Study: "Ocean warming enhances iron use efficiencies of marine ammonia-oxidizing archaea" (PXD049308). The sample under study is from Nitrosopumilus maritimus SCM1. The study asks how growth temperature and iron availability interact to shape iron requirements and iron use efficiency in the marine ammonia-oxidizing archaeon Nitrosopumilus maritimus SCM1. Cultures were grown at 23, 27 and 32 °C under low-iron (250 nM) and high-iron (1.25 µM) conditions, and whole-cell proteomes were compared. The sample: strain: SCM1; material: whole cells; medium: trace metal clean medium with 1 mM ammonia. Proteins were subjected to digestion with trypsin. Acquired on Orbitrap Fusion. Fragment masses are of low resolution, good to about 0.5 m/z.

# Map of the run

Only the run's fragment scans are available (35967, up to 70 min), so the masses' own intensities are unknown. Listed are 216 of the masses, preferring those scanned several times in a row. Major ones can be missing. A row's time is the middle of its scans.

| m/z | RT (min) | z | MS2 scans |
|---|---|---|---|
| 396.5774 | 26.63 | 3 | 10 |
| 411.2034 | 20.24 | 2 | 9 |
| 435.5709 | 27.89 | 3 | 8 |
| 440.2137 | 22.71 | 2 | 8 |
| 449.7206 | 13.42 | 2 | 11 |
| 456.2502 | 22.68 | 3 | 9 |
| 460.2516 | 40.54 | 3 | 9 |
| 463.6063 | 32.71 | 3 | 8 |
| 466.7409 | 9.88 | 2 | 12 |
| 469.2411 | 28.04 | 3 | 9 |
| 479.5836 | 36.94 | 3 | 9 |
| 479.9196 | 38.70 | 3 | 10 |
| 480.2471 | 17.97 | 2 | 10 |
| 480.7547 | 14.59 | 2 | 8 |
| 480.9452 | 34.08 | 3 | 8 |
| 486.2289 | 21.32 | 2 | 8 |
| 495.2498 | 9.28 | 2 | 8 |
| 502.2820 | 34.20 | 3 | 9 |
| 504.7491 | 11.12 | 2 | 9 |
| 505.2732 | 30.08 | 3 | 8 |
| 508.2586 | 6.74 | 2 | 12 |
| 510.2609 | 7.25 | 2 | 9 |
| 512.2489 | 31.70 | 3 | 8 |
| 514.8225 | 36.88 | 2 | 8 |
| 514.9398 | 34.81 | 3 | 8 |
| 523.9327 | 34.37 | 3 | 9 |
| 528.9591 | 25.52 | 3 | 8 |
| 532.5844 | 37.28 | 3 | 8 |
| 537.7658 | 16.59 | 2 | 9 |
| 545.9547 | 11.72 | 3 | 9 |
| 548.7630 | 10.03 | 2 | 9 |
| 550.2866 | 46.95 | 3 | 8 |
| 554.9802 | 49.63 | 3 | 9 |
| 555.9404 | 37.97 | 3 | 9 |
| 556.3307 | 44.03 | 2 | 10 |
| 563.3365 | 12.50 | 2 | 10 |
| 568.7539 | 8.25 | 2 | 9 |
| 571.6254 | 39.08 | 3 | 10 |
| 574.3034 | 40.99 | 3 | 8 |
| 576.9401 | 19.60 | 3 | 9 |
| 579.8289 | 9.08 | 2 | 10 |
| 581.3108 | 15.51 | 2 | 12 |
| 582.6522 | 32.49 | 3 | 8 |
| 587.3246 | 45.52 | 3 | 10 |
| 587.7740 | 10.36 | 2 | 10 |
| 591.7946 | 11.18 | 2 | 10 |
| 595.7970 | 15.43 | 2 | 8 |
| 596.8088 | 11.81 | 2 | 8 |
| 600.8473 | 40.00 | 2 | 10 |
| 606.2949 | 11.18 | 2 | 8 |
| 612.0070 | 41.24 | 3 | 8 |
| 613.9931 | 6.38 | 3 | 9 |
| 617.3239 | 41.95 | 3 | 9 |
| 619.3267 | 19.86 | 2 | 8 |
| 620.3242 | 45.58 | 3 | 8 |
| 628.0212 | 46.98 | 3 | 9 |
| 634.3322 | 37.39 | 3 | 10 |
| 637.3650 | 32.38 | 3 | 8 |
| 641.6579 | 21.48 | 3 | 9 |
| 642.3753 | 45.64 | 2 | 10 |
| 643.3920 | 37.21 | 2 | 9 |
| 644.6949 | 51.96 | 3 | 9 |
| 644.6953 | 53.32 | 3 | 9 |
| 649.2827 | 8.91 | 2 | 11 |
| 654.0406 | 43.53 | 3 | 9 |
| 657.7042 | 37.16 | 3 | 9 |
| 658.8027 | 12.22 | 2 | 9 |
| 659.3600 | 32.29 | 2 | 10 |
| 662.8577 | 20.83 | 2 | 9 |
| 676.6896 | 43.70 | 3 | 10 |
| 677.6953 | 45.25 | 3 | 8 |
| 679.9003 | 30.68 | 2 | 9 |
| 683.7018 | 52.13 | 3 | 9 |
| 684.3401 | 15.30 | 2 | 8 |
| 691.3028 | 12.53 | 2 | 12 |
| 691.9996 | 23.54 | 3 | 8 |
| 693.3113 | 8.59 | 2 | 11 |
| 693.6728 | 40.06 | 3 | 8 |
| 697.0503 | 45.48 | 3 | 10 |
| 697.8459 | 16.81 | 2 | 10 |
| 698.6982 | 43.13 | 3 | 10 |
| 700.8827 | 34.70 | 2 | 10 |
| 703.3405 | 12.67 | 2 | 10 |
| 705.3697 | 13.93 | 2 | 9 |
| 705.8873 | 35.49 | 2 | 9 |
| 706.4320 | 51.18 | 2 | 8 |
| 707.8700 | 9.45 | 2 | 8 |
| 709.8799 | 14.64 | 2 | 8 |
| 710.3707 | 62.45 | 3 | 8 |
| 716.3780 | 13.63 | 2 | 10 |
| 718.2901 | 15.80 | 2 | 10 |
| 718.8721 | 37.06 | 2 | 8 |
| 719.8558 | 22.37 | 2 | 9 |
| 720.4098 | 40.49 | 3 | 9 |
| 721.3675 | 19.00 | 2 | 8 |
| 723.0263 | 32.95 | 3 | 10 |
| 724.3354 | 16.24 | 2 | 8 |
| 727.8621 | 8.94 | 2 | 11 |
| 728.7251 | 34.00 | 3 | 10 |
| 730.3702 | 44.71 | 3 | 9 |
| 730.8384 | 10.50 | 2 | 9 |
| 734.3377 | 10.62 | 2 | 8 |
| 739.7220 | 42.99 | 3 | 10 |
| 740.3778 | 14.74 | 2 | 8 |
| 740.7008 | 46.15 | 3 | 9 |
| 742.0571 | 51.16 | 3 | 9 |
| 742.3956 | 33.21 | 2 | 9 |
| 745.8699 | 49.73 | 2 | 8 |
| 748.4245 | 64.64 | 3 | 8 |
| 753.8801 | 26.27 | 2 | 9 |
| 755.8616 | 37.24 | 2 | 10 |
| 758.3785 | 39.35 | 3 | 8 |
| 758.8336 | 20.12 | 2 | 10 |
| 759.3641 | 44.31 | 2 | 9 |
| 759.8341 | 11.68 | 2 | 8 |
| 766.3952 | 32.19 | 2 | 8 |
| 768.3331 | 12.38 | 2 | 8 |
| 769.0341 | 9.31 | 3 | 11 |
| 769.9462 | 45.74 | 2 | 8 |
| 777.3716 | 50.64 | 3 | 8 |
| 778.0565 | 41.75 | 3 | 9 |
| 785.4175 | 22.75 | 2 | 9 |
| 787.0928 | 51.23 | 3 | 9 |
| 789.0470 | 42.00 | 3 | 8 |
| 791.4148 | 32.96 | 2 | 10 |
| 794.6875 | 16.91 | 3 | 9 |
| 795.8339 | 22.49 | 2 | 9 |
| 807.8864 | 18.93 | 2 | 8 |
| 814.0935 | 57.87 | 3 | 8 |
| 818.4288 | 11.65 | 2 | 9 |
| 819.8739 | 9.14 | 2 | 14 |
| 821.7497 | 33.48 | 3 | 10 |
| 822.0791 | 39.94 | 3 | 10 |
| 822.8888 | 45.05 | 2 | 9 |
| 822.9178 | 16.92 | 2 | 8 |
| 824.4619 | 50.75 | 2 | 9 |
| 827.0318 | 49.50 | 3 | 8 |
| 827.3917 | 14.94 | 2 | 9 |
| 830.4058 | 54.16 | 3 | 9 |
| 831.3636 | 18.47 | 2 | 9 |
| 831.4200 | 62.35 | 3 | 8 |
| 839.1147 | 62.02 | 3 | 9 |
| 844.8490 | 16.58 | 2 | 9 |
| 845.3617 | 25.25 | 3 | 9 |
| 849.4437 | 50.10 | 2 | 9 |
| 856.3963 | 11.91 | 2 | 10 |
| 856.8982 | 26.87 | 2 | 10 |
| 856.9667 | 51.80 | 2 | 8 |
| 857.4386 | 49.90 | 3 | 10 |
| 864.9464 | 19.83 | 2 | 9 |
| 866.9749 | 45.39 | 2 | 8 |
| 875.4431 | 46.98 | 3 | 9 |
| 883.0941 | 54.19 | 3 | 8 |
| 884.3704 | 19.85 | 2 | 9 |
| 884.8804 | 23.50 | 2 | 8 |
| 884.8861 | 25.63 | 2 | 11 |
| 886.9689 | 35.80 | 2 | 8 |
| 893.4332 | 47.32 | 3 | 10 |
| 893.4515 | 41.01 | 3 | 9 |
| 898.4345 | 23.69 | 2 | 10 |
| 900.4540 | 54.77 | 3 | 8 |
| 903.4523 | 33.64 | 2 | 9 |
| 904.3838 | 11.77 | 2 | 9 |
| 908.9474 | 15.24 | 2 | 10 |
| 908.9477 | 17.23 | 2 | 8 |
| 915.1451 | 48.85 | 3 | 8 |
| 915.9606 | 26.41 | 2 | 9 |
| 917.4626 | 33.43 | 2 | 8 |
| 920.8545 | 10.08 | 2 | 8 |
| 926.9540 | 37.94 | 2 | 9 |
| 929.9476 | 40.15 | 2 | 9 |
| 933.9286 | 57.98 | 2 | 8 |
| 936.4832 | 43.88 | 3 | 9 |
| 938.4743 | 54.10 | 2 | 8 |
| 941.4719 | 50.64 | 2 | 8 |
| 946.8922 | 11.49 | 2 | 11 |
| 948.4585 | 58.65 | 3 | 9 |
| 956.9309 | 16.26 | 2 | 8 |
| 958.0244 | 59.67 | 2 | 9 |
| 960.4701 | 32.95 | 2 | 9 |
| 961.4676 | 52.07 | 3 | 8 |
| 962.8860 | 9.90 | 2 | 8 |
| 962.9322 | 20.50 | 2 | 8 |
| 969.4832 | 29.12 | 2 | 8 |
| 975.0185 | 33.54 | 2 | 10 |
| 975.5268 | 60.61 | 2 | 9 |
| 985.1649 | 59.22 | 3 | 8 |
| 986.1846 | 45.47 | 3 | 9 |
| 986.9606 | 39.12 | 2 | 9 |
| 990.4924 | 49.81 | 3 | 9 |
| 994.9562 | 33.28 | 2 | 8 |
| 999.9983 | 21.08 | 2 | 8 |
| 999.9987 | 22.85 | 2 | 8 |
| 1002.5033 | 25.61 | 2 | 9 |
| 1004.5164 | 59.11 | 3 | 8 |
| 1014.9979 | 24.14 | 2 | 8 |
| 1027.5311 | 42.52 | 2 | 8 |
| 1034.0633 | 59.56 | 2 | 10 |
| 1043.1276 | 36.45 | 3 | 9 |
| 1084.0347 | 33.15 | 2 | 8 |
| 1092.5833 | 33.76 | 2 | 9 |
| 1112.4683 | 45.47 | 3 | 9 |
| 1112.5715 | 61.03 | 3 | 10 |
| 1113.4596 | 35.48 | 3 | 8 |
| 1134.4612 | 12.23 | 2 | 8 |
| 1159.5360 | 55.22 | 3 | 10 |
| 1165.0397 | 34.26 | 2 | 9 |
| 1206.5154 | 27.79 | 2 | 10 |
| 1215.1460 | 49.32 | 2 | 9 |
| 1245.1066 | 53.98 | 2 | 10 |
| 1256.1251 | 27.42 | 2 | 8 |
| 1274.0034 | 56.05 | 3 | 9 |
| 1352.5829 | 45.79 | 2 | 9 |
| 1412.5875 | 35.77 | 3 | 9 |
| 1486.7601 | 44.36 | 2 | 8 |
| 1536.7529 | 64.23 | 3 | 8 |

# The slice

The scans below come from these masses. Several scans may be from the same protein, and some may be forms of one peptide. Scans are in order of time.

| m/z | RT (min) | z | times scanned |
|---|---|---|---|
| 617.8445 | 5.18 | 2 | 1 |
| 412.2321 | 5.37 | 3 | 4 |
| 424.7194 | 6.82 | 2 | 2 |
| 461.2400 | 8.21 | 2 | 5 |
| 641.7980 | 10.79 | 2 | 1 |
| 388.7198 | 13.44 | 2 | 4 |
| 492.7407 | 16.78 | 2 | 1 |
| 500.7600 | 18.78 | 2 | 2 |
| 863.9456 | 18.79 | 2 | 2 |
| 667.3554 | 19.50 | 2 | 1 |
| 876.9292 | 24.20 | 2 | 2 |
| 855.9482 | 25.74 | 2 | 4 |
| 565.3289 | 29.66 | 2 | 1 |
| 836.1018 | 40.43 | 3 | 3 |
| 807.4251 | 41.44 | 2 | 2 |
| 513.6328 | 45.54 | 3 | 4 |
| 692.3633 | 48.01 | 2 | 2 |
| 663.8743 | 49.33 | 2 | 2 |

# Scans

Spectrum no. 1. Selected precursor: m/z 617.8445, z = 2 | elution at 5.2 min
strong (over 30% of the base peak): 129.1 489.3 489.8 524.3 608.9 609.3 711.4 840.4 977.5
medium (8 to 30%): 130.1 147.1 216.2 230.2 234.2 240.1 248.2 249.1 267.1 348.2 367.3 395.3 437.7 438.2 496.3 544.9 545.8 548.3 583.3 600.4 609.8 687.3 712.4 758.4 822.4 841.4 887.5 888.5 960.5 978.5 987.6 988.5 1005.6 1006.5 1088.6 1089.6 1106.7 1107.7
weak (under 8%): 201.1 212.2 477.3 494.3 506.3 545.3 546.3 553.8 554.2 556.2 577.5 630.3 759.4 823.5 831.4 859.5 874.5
Interpretation: KTSSAHVYITK
Match confidence: 99%
Source protein: 30S ribosomal protein S9 (Nmar_0425, A9A5C2)
Fragment annotation:
129.1 y1-H2O
608.9 parent-H2O++
711.4 b7
524.3 y4
147.1 y1
248.2 y2
712.4 b7 iso1
1088.6 b10
1106.7 y10
1005.6 y9
544.9 b10++ or y10-H2O++
988.5 y9-NH3
987.6 b9
230.2 b2
437.7 b8++
553.8 y10++
831.4 y7
874.5 b8
212.2 b2-H2O
506.3 y4-H2O

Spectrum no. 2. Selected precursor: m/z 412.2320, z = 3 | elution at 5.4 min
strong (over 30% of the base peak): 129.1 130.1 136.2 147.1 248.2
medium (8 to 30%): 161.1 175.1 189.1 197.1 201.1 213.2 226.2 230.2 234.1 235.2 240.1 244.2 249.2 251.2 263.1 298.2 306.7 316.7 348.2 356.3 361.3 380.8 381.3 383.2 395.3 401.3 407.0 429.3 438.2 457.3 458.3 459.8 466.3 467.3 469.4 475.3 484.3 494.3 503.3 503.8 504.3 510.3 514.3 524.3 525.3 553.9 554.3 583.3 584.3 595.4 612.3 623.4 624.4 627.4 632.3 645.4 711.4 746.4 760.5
The same neutral mass as scan 1, at another charge and at about the same time. Recurring here: scan 1's b2, b7, y1, y2, y4 and y10++.
Interpretation: KTSSAHVYITK
Match confidence: 99%
Source protein: 30S ribosomal protein S9 (Nmar_0425, A9A5C2)
Fragment annotation:
129.1 y1-H2O
147.1 y1
248.2 y2
136.2 imm Y
524.3 y4
612.3 b6
475.3 b5
230.2 b2
361.3 y3
503.3 y9++
623.4 y5
711.4 b7
356.3 b7++
553.9 y10++
760.5 y6
380.8 y6++
306.7 b6++
459.8 y8++
457.3 b5-H2O
494.3 b9++ or y9-H2O++
213.2 b2-NH3

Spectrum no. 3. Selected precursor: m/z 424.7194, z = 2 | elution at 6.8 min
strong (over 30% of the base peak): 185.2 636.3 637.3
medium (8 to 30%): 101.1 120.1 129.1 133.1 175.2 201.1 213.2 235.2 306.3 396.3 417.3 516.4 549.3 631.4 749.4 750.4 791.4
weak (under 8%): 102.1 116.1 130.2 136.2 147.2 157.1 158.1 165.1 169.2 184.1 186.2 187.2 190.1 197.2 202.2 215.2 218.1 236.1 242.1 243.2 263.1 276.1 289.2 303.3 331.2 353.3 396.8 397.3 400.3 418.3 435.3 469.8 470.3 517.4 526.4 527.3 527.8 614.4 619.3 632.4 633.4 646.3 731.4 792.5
Interpretation: VLSNEMR
Match confidence: 99%
Source protein: Metal dependent phosphohydrolase (Nmar_0735, A9A4E2)
Fragment annotation:
636.3 y5
185.2 a2
637.3 y5 iso1
749.4 y6
175.2 y1
306.3 y2
396.3 b4-H2O
213.2 b2
417.3 y3-H2O
750.4 y6 iso1
549.3 y4
526.4 b5-NH3
619.3 y5-NH3
731.4 y6-H2O
158.1 y1-NH3
157.1 y1-H2O
435.3 y3
289.2 y2-NH3

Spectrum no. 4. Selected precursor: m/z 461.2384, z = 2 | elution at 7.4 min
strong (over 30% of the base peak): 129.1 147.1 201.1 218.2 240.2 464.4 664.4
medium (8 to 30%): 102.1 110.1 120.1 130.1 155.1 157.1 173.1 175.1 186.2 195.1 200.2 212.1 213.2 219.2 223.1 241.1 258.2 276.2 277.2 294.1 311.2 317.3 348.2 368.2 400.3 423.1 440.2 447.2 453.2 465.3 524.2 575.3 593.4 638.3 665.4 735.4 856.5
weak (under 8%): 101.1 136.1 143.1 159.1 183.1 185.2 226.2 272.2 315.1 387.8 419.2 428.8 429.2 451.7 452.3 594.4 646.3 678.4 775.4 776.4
Interpretation: EQAEFVAK
Match confidence: 99%
Source protein: Metal dependent phosphohydrolase (Nmar_0735, A9A4E2)
Fragment annotation:
129.1 y1-H2O
218.2 y2
664.4 y6
240.2 b2-H2O
147.1 y1
464.4 y4
120.1 imm F
665.4 y6 iso1
102.1 a1
317.3 y3
311.2 b3-H2O
593.4 y5
258.2 b2
465.3 y4 iso1
440.2 b4-H2O
575.3 y5-H2O
200.2 y2-H2O
594.4 y5 iso1
646.3 y6-H2O
387.8 y7-H2O++
452.3 parent-H2O++

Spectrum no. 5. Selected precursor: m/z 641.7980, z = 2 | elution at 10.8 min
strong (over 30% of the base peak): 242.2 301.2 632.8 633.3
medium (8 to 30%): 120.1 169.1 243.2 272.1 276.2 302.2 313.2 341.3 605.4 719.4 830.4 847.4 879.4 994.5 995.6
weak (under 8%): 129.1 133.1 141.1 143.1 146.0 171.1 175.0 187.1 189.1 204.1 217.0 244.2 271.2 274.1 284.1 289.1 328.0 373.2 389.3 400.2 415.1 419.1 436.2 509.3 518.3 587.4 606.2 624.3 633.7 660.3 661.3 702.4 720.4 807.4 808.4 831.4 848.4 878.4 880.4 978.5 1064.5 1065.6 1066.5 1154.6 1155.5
Interpretation: QC[+57.0215]FQNSELTR
Match confidence: 99%
Source protein: Metal dependent phosphohydrolase (Nmar_0735, A9A4E2)
Fragment annotation:
632.8 parent-H2O++
994.5 y8
719.4 y6
847.4 y7
120.1 imm F
995.6 y8 iso1
605.4 y5
276.2 y2
830.4 y7-NH3
272.1 b2-NH3
720.4 y6 iso1
289.1 b2
661.3 b5-NH3
848.4 y7 iso1
389.3 y3
175.0 y1
702.4 y6-NH3
660.3 b5-H2O
831.4 y7-NH3 iso1
606.2 y5 iso1
518.3 y4
271.2 b2-H2O
1154.6 y9
587.4 y5-H2O
419.1 b3-NH3
436.2 b3
1155.5 y9 iso1

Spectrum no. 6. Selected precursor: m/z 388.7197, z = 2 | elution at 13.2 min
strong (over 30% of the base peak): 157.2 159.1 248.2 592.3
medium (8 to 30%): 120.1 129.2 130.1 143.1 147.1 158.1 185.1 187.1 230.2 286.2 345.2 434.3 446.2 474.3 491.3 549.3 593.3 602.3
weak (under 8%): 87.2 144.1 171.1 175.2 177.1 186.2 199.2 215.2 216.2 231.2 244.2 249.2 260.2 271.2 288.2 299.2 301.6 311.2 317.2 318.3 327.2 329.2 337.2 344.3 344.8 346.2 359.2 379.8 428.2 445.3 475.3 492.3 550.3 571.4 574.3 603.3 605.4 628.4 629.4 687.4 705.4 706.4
Interpretation: ALTGWTK
Match confidence: 99%
Source protein: 30S ribosomal protein S9 (Nmar_0425, A9A5C2)
Fragment annotation:
157.2 a2
592.3 y5
248.2 y2
159.1 imm W
185.1 b2
593.3 y5 iso1
491.3 y4
129.2 y1-H2O
147.1 y1
602.3 a6
434.3 y3
230.2 y2-H2O
474.3 y4-NH3
286.2 b3
705.4 y6
574.3 y5-H2O
492.3 y4 iso1
687.4 y6-H2O
475.3 y4-NH3 iso1
706.4 y6 iso1

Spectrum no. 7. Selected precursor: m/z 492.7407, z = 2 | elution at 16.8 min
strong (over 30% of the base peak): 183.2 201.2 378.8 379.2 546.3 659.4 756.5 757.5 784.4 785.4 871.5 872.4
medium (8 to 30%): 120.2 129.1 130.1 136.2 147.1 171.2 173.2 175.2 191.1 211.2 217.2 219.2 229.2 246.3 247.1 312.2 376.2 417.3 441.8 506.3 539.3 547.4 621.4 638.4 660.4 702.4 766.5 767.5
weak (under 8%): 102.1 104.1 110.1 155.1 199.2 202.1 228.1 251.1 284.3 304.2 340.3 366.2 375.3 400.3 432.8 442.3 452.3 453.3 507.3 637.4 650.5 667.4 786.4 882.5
Interpretation: LSYDMEVK
Match confidence: 99%
Source protein: Orotidine 5'-phosphate decarboxylase (Nmar_1418, A9A3Q2)
Fragment annotation:
201.2 b2
871.5 y7
784.4 y6
872.4 y7 iso1
183.2 b2-H2O
136.2 imm Y
229.2 y2-NH3
173.2 a2
246.3 y2
621.4 y5
129.1 y1-H2O
506.3 y4
147.1 y1
766.5 y6-H2O
228.1 y2-H2O
375.3 y3
104.1 imm M
507.3 y4 iso1

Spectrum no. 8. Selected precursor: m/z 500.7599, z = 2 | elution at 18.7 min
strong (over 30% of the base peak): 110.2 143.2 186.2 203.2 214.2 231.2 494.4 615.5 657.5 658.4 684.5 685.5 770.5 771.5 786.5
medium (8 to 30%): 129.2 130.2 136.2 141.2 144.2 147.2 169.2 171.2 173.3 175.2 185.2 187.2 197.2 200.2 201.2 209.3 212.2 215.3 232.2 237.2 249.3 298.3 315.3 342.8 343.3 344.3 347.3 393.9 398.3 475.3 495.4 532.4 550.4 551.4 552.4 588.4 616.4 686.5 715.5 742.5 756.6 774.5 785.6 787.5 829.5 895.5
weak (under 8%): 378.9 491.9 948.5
Interpretation: TEIYFATR
Match confidence: 99%
Source protein: 30S ribosomal protein S9 (Nmar_0425, A9A5C2)
Fragment annotation:
657.5 y5
231.2 b2
770.5 y6
203.2 a2
494.4 y4
771.5 y6 iso1
658.4 y5 iso1
136.2 imm Y
175.2 y1
495.4 y4 iso1
347.3 y3
491.9 parent-H2O++

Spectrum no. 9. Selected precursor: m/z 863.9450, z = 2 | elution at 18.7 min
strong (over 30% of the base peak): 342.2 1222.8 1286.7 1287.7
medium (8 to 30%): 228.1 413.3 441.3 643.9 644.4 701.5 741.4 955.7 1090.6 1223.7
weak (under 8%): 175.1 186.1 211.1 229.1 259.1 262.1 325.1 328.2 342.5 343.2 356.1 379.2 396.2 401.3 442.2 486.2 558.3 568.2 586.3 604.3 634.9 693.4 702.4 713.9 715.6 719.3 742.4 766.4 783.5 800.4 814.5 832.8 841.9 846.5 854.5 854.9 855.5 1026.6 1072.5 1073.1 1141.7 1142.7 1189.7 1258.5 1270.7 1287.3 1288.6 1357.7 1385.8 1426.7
Interpretation: INNVPVEM[+15.9949]IPQETAR
Match confidence: 99%
Source protein: 30S ribosomal protein S9 (Nmar_0425, A9A5C2)
Fragment annotation:
1286.7 y11
342.2 b3
701.5 y6
643.9 y11++
228.1 b2
413.3 a4
441.3 b4
741.4 y13-H2O++
1090.6 y9
814.5 y7
702.4 y6 iso1
1072.5 y9-H2O
325.1 b3-NH3
1026.6 b9
693.4 y12++
1189.7 y10
1385.8 y12
766.4 b7
604.3 y5
211.1 b2-NH3
175.1 y1
442.2 b4 iso1

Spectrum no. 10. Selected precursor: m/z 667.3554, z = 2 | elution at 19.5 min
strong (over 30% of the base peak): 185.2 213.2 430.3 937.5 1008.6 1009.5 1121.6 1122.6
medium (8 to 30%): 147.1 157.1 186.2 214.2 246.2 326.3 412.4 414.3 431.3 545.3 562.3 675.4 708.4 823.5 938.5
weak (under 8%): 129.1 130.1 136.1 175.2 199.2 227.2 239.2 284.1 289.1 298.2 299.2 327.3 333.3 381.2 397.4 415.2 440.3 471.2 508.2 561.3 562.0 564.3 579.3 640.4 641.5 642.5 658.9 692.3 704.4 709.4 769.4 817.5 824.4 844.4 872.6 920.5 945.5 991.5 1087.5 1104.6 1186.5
Interpretation: VILANDYDPSVK
Match confidence: 99%
Source protein: Orotidine 5'-phosphate decarboxylase (Nmar_1418, A9A3Q2)
Fragment annotation:
185.2 a2
430.3 y4
213.2 b2
1121.6 y10
1008.6 y9
937.5 y8
1122.6 y10 iso1
1009.5 y9 iso1
938.5 y8 iso1
326.3 b3
708.4 y6
823.5 y7
431.3 y4 iso1
545.3 y5
147.1 y1
246.2 y2
412.4 y4-H2O or y7++
920.5 y8-NH3
991.5 y9-NH3
824.4 y7 iso1
129.1 y1-H2O
136.1 imm Y
397.4 b4
1104.6 y10-NH3
561.3 y10++
333.3 y3
709.4 y6 iso1
298.2 a3

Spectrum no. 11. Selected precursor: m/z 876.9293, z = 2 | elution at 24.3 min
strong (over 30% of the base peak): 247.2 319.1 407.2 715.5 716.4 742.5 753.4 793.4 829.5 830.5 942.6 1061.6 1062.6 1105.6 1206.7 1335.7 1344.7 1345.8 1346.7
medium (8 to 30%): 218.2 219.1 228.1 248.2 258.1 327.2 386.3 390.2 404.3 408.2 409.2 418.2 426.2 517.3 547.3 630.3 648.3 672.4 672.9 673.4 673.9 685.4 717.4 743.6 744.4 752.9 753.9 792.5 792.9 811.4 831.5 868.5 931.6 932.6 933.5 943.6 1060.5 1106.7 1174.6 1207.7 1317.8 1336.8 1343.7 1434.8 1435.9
Interpretation: TGC[+57.0215]VETYISGPALEQK
Match confidence: 99%
Source protein: ROK family protein (Nmar_1576, A9A5Z4)
Fragment annotation:
829.5 y8
942.6 y9
742.5 y7
1206.7 y11
1335.7 y12
1105.6 y10
319.1 b3
793.4 b7-H2O
830.5 y8 iso1
404.3 y3
1336.8 y12 iso1
1207.7 y11 iso1
1434.8 y13
1106.7 y10 iso1
743.6 y7 iso1
685.4 y6
943.6 y9 iso1
630.3 b6-H2O
390.2 a4
386.3 y3-H2O
811.4 b7 or y8-H2O
418.2 b4
547.3 b5
258.1 y2-NH3
1435.9 y13 iso1
648.3 b6
517.3 y4

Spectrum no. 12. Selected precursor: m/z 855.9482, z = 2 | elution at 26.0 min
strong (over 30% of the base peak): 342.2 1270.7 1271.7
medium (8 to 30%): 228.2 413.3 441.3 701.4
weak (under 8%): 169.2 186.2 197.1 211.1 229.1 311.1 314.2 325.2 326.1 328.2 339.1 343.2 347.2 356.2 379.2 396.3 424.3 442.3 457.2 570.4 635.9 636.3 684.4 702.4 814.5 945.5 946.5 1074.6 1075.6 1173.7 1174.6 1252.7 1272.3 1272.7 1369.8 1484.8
Against scan 9, the neutral mass is about 15.99 Da lighter. Shared peaks include that scan's b2, b3, b4, y6 and y7. Moved by the same mass, divided by the ion's charge: that scan's y9 to 1074.6, y10 to 1173.7, y11 to 1270.7, y11++ to 635.9, y12 to 1369.8.
Interpretation: INNVPVEMIPQETAR
Match confidence: 99%
Source protein: 30S ribosomal protein S9 (Nmar_0425, A9A5C2)
Fragment annotation:
1270.7 y11
1271.7 y11 iso1
342.2 b3
701.4 y6
228.2 b2
413.3 a4
441.3 b4
1074.6 y9
814.5 y7
945.5 y8
635.9 y11++
702.4 y6 iso1
1173.7 y10
325.2 b3-NH3
1369.8 y12
1174.6 y10 iso1
1252.7 y11-H2O
424.3 b4-NH3
1075.6 y9 iso1
946.5 y8 iso1
211.1 b2-NH3
314.2 a3
347.2 y3
442.3 b4 iso1

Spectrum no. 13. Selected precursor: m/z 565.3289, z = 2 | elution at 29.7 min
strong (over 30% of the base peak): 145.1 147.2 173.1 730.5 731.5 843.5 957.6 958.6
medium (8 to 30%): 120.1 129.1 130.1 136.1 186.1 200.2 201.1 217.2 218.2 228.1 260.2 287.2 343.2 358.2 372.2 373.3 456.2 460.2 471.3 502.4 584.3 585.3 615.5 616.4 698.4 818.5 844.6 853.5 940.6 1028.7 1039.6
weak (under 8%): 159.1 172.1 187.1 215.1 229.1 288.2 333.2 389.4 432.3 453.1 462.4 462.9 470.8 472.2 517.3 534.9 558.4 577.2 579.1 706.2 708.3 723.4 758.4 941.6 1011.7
Interpretation: TANIDLEIIK
Match confidence: 99%
Source protein: Metal dependent phosphohydrolase (Nmar_0735, A9A4E2)
Fragment annotation:
145.1 a2
957.6 y8
730.5 y6
173.1 b2
958.6 y8 iso1
843.5 y7
731.5 y6 iso1
147.2 y1
615.5 y5
287.2 b3
260.2 y2
844.6 y7 iso1
129.1 y1-H2O
940.6 y8-NH3
373.3 y3
616.4 y5 iso1
502.4 y4
372.2 a4
853.5 b8-NH3
1028.7 y9
941.6 y8-NH3 iso1
1011.7 y9-NH3

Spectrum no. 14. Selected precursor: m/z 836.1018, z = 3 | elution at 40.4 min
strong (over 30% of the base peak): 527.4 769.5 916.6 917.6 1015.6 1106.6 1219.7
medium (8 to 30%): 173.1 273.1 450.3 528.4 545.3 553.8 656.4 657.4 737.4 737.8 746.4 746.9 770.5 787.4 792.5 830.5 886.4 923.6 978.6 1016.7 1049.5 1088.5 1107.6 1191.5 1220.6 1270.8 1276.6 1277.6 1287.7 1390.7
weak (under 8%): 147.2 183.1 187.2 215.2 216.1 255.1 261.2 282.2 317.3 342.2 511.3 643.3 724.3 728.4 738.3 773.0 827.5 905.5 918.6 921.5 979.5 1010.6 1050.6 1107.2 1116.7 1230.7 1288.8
Interpretation: EEIRDENYGLGNTVFLEPIAVK
Match confidence: 99%
Source protein: Metal dependent phosphohydrolase (Nmar_0735, A9A4E2)
Fragment annotation:
916.6 y8
527.4 y5
917.6 y8 iso1
1106.6 b9
1219.7 b10
1015.6 y9
769.5 y7
737.4 b13-H2O++
746.4 b13++
1220.6 b10 iso1
656.4 y6
1049.5 b8
1276.6 b11
1016.7 y9 iso1
770.5 y7 iso1
886.4 b7
1287.7 y12
923.6 y17-H2O++
1390.7 b12
1191.5 a10
830.5 parent-H2O+++
1270.8 y12-NH3
1277.6 b11 iso1
553.8 b9++
657.4 y6 iso1
1088.5 b9-H2O
1288.8 y12 iso1
147.2 y1
1050.6 b8 iso1
317.3 y3
1230.7 y11
1116.7 y10
511.3 b4-NH3
643.3 b5

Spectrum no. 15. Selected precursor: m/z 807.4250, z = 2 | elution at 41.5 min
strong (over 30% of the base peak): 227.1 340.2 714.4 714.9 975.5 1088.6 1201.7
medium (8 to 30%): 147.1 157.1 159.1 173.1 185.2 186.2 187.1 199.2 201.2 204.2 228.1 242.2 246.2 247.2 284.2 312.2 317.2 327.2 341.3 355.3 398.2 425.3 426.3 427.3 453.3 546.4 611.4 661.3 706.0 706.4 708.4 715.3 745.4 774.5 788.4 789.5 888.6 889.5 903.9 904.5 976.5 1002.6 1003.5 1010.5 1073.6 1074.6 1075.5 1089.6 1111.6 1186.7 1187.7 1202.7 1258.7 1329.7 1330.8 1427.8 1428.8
Interpretation: SVPEILSNLDNDIGK
Match confidence: 99%
Source protein: ROK family protein (Nmar_1576, A9A5Z4)
Fragment annotation:
714.4 y13++
975.5 y9
1088.6 y10
1201.7 y11
159.1 a2
1089.6 y10 iso1
976.5 y9 iso1
546.4 y5
661.3 y6
888.6 y8
1427.8 y13
204.2 y2
1330.8 y12
1202.7 y11 iso1
284.2 b3
187.1 b2
317.2 y3
1428.8 y13 iso1
147.1 y1
889.5 y8 iso1
774.5 y7
708.4 b7-H2O
611.4 a6

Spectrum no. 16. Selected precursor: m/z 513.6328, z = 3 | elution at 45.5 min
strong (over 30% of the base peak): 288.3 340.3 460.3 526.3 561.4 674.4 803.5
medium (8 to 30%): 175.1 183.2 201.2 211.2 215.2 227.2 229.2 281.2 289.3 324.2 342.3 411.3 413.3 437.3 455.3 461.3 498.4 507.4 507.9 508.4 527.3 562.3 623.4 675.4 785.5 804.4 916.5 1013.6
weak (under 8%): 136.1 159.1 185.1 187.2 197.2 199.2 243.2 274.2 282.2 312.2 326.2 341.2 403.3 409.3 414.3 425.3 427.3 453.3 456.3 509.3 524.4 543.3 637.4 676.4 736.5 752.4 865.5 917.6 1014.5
Interpretation: EVILAPLEITGDLR
Match confidence: 99%
Source protein: 30S ribosomal protein S9 (Nmar_0425, A9A5C2)
Fragment annotation:
561.4 y5
288.3 y2
460.3 y4
674.4 y6
803.5 y7
526.3 b5
562.3 y5 iso1
201.2 a2
437.3 b4-H2O
675.4 y6 iso1
508.4 b5-H2O
507.4 y9++
211.2 b2-H2O
804.4 y7 iso1
229.2 b2
498.4 a5 or y9-H2O++
324.2 b3-H2O
455.3 b4
342.3 b3
527.3 b5 iso1
175.1 y1
623.4 b6
461.3 y4 iso1
1013.6 y9
916.5 y8
281.2 y5++
785.5 y7-H2O
403.3 y3
865.5 b8
509.3 b5-H2O iso1
736.5 b7
1014.5 y9 iso1
917.6 y8 iso1
427.3 a4
456.3 b4 iso1

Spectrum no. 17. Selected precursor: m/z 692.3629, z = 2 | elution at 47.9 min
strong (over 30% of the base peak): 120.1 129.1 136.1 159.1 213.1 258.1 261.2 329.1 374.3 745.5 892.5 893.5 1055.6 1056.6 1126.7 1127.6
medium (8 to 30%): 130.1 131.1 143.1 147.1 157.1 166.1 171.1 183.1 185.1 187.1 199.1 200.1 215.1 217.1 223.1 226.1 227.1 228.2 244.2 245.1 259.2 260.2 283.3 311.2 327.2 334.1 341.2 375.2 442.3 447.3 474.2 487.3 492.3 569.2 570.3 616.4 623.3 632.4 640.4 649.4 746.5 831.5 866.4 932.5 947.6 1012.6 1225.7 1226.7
Interpretation: SAVAYFEELLNK
Match confidence: 99%
Source protein: Metal dependent phosphohydrolase (Nmar_0735, A9A4E2)
Fragment annotation:
892.5 y7
258.1 b3
1126.7 y9
1055.6 y8
159.1 b2
1127.6 y9 iso1
1056.6 y8 iso1
745.5 y6
329.1 b4
261.2 y2
129.1 y1-H2O
136.1 imm Y
374.3 y3
893.5 y7 iso1
120.1 imm F
131.1 a2
147.1 y1
311.2 b4-H2O
616.4 y5
1225.7 y10
244.2 y2-NH3
1226.7 y10 iso1
492.3 b5
746.5 y6 iso1
487.3 y4
474.2 b5-H2O

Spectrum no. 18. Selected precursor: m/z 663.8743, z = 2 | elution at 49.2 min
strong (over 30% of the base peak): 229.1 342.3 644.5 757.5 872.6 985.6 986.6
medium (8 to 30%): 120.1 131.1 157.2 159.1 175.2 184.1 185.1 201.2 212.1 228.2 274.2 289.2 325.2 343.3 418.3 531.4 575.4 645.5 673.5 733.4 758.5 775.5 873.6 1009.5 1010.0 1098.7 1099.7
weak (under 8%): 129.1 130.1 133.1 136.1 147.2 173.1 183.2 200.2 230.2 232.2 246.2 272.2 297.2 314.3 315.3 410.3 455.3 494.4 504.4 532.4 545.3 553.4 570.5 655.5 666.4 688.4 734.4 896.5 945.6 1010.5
Interpretation: NNILDLLIENR
Match confidence: 99%
Source protein: Metal dependent phosphohydrolase (Nmar_0735, A9A4E2)
Fragment annotation:
985.6 y8
229.1 b2
872.6 y7
342.3 b3
986.6 y8 iso1
757.5 y6
644.5 y5
873.6 y7 iso1
531.4 y4
1098.7 y9
1099.7 y9 iso1
418.3 y3
212.1 b2-NH3
201.2 a2
758.5 y6 iso1
289.2 y2
325.2 b3-NH3
645.5 y5 iso1
157.2 y1-H2O
175.2 y1
314.3 a3
666.4 b6-NH3
455.3 b4
553.4 b5-NH3
532.4 y4 iso1
272.2 y2-NH3
570.5 b5

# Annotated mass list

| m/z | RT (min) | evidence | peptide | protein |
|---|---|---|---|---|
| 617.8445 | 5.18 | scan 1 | KTSSAHVYITK | 30S ribosomal protein S9 (A9A5C2) |
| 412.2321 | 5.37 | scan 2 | KTSSAHVYITK | 30S ribosomal protein S9 (A9A5C2) |
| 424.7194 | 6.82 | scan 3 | VLSNEMR | Metal dependent phosphohydrolase (A9A4E2) |
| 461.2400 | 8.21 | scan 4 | EQAEFVAK | Metal dependent phosphohydrolase (A9A4E2) |
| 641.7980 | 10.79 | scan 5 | QC[+57.0215]FQNSELTR | Metal dependent phosphohydrolase (A9A4E2) |
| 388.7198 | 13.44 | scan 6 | ALTGWTK | 30S ribosomal protein S9 (A9A5C2) |
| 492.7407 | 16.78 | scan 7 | LSYDMEVK | Orotidine 5'-phosphate decarboxylase (A9A3Q2) |
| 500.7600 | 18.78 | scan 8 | TEIYFATR | 30S ribosomal protein S9 (A9A5C2) |
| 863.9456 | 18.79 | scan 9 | INNVPVEM[+15.9949]IPQETAR | 30S ribosomal protein S9 (A9A5C2) |
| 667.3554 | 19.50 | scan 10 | VILANDYDPSVK | Orotidine 5'-phosphate decarboxylase (A9A3Q2) |
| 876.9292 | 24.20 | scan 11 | TGC[+57.0215]VETYISGPALEQK | ROK family protein (A9A5Z4) |
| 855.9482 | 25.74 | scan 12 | INNVPVEMIPQETAR | 30S ribosomal protein S9 (A9A5C2) |
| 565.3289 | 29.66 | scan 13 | TANIDLEIIK | Metal dependent phosphohydrolase (A9A4E2) |
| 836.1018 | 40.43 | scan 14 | EEIRDENYGLGNTVFLEPIAVK | Metal dependent phosphohydrolase (A9A4E2) |
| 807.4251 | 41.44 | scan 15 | SVPEILSNLDNDIGK | ROK family protein (A9A5Z4) |
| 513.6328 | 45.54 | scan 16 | EVILAPLEITGDLR | 30S ribosomal protein S9 (A9A5C2) |
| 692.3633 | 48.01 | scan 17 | SAVAYFEELLNK | Metal dependent phosphohydrolase (A9A4E2) |
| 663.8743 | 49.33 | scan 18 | NNILDLLIENR | Metal dependent phosphohydrolase (A9A4E2) |

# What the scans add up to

- Scans 1, 2, 6, 8, 9, 12 and 16: 5 peptides of 30S ribosomal protein S9 (Nmar_0425, A9A5C2). These scans cover residues 6-24, 31-59 and 87-93 of its 149 residues.
- Scans 3, 4, 5, 13, 14, 17 and 18: 7 peptides of Metal dependent phosphohydrolase (Nmar_0735, A9A4E2). These scans cover residues 12-22, 122-131, 155-164, 218-229, 240-246, 352-373 and 417-424 of its 437 residues.
- Scans 7 and 10: 2 peptides of Orotidine 5'-phosphate decarboxylase (Nmar_1418, A9A3Q2). These scans cover residues 18-29 and 144-151 of its 246 residues.
- Scans 11 and 15: 2 peptides of ROK family protein (Nmar_1576, A9A5Z4). These scans cover residues 173-188 and 198-212 of its 289 residues.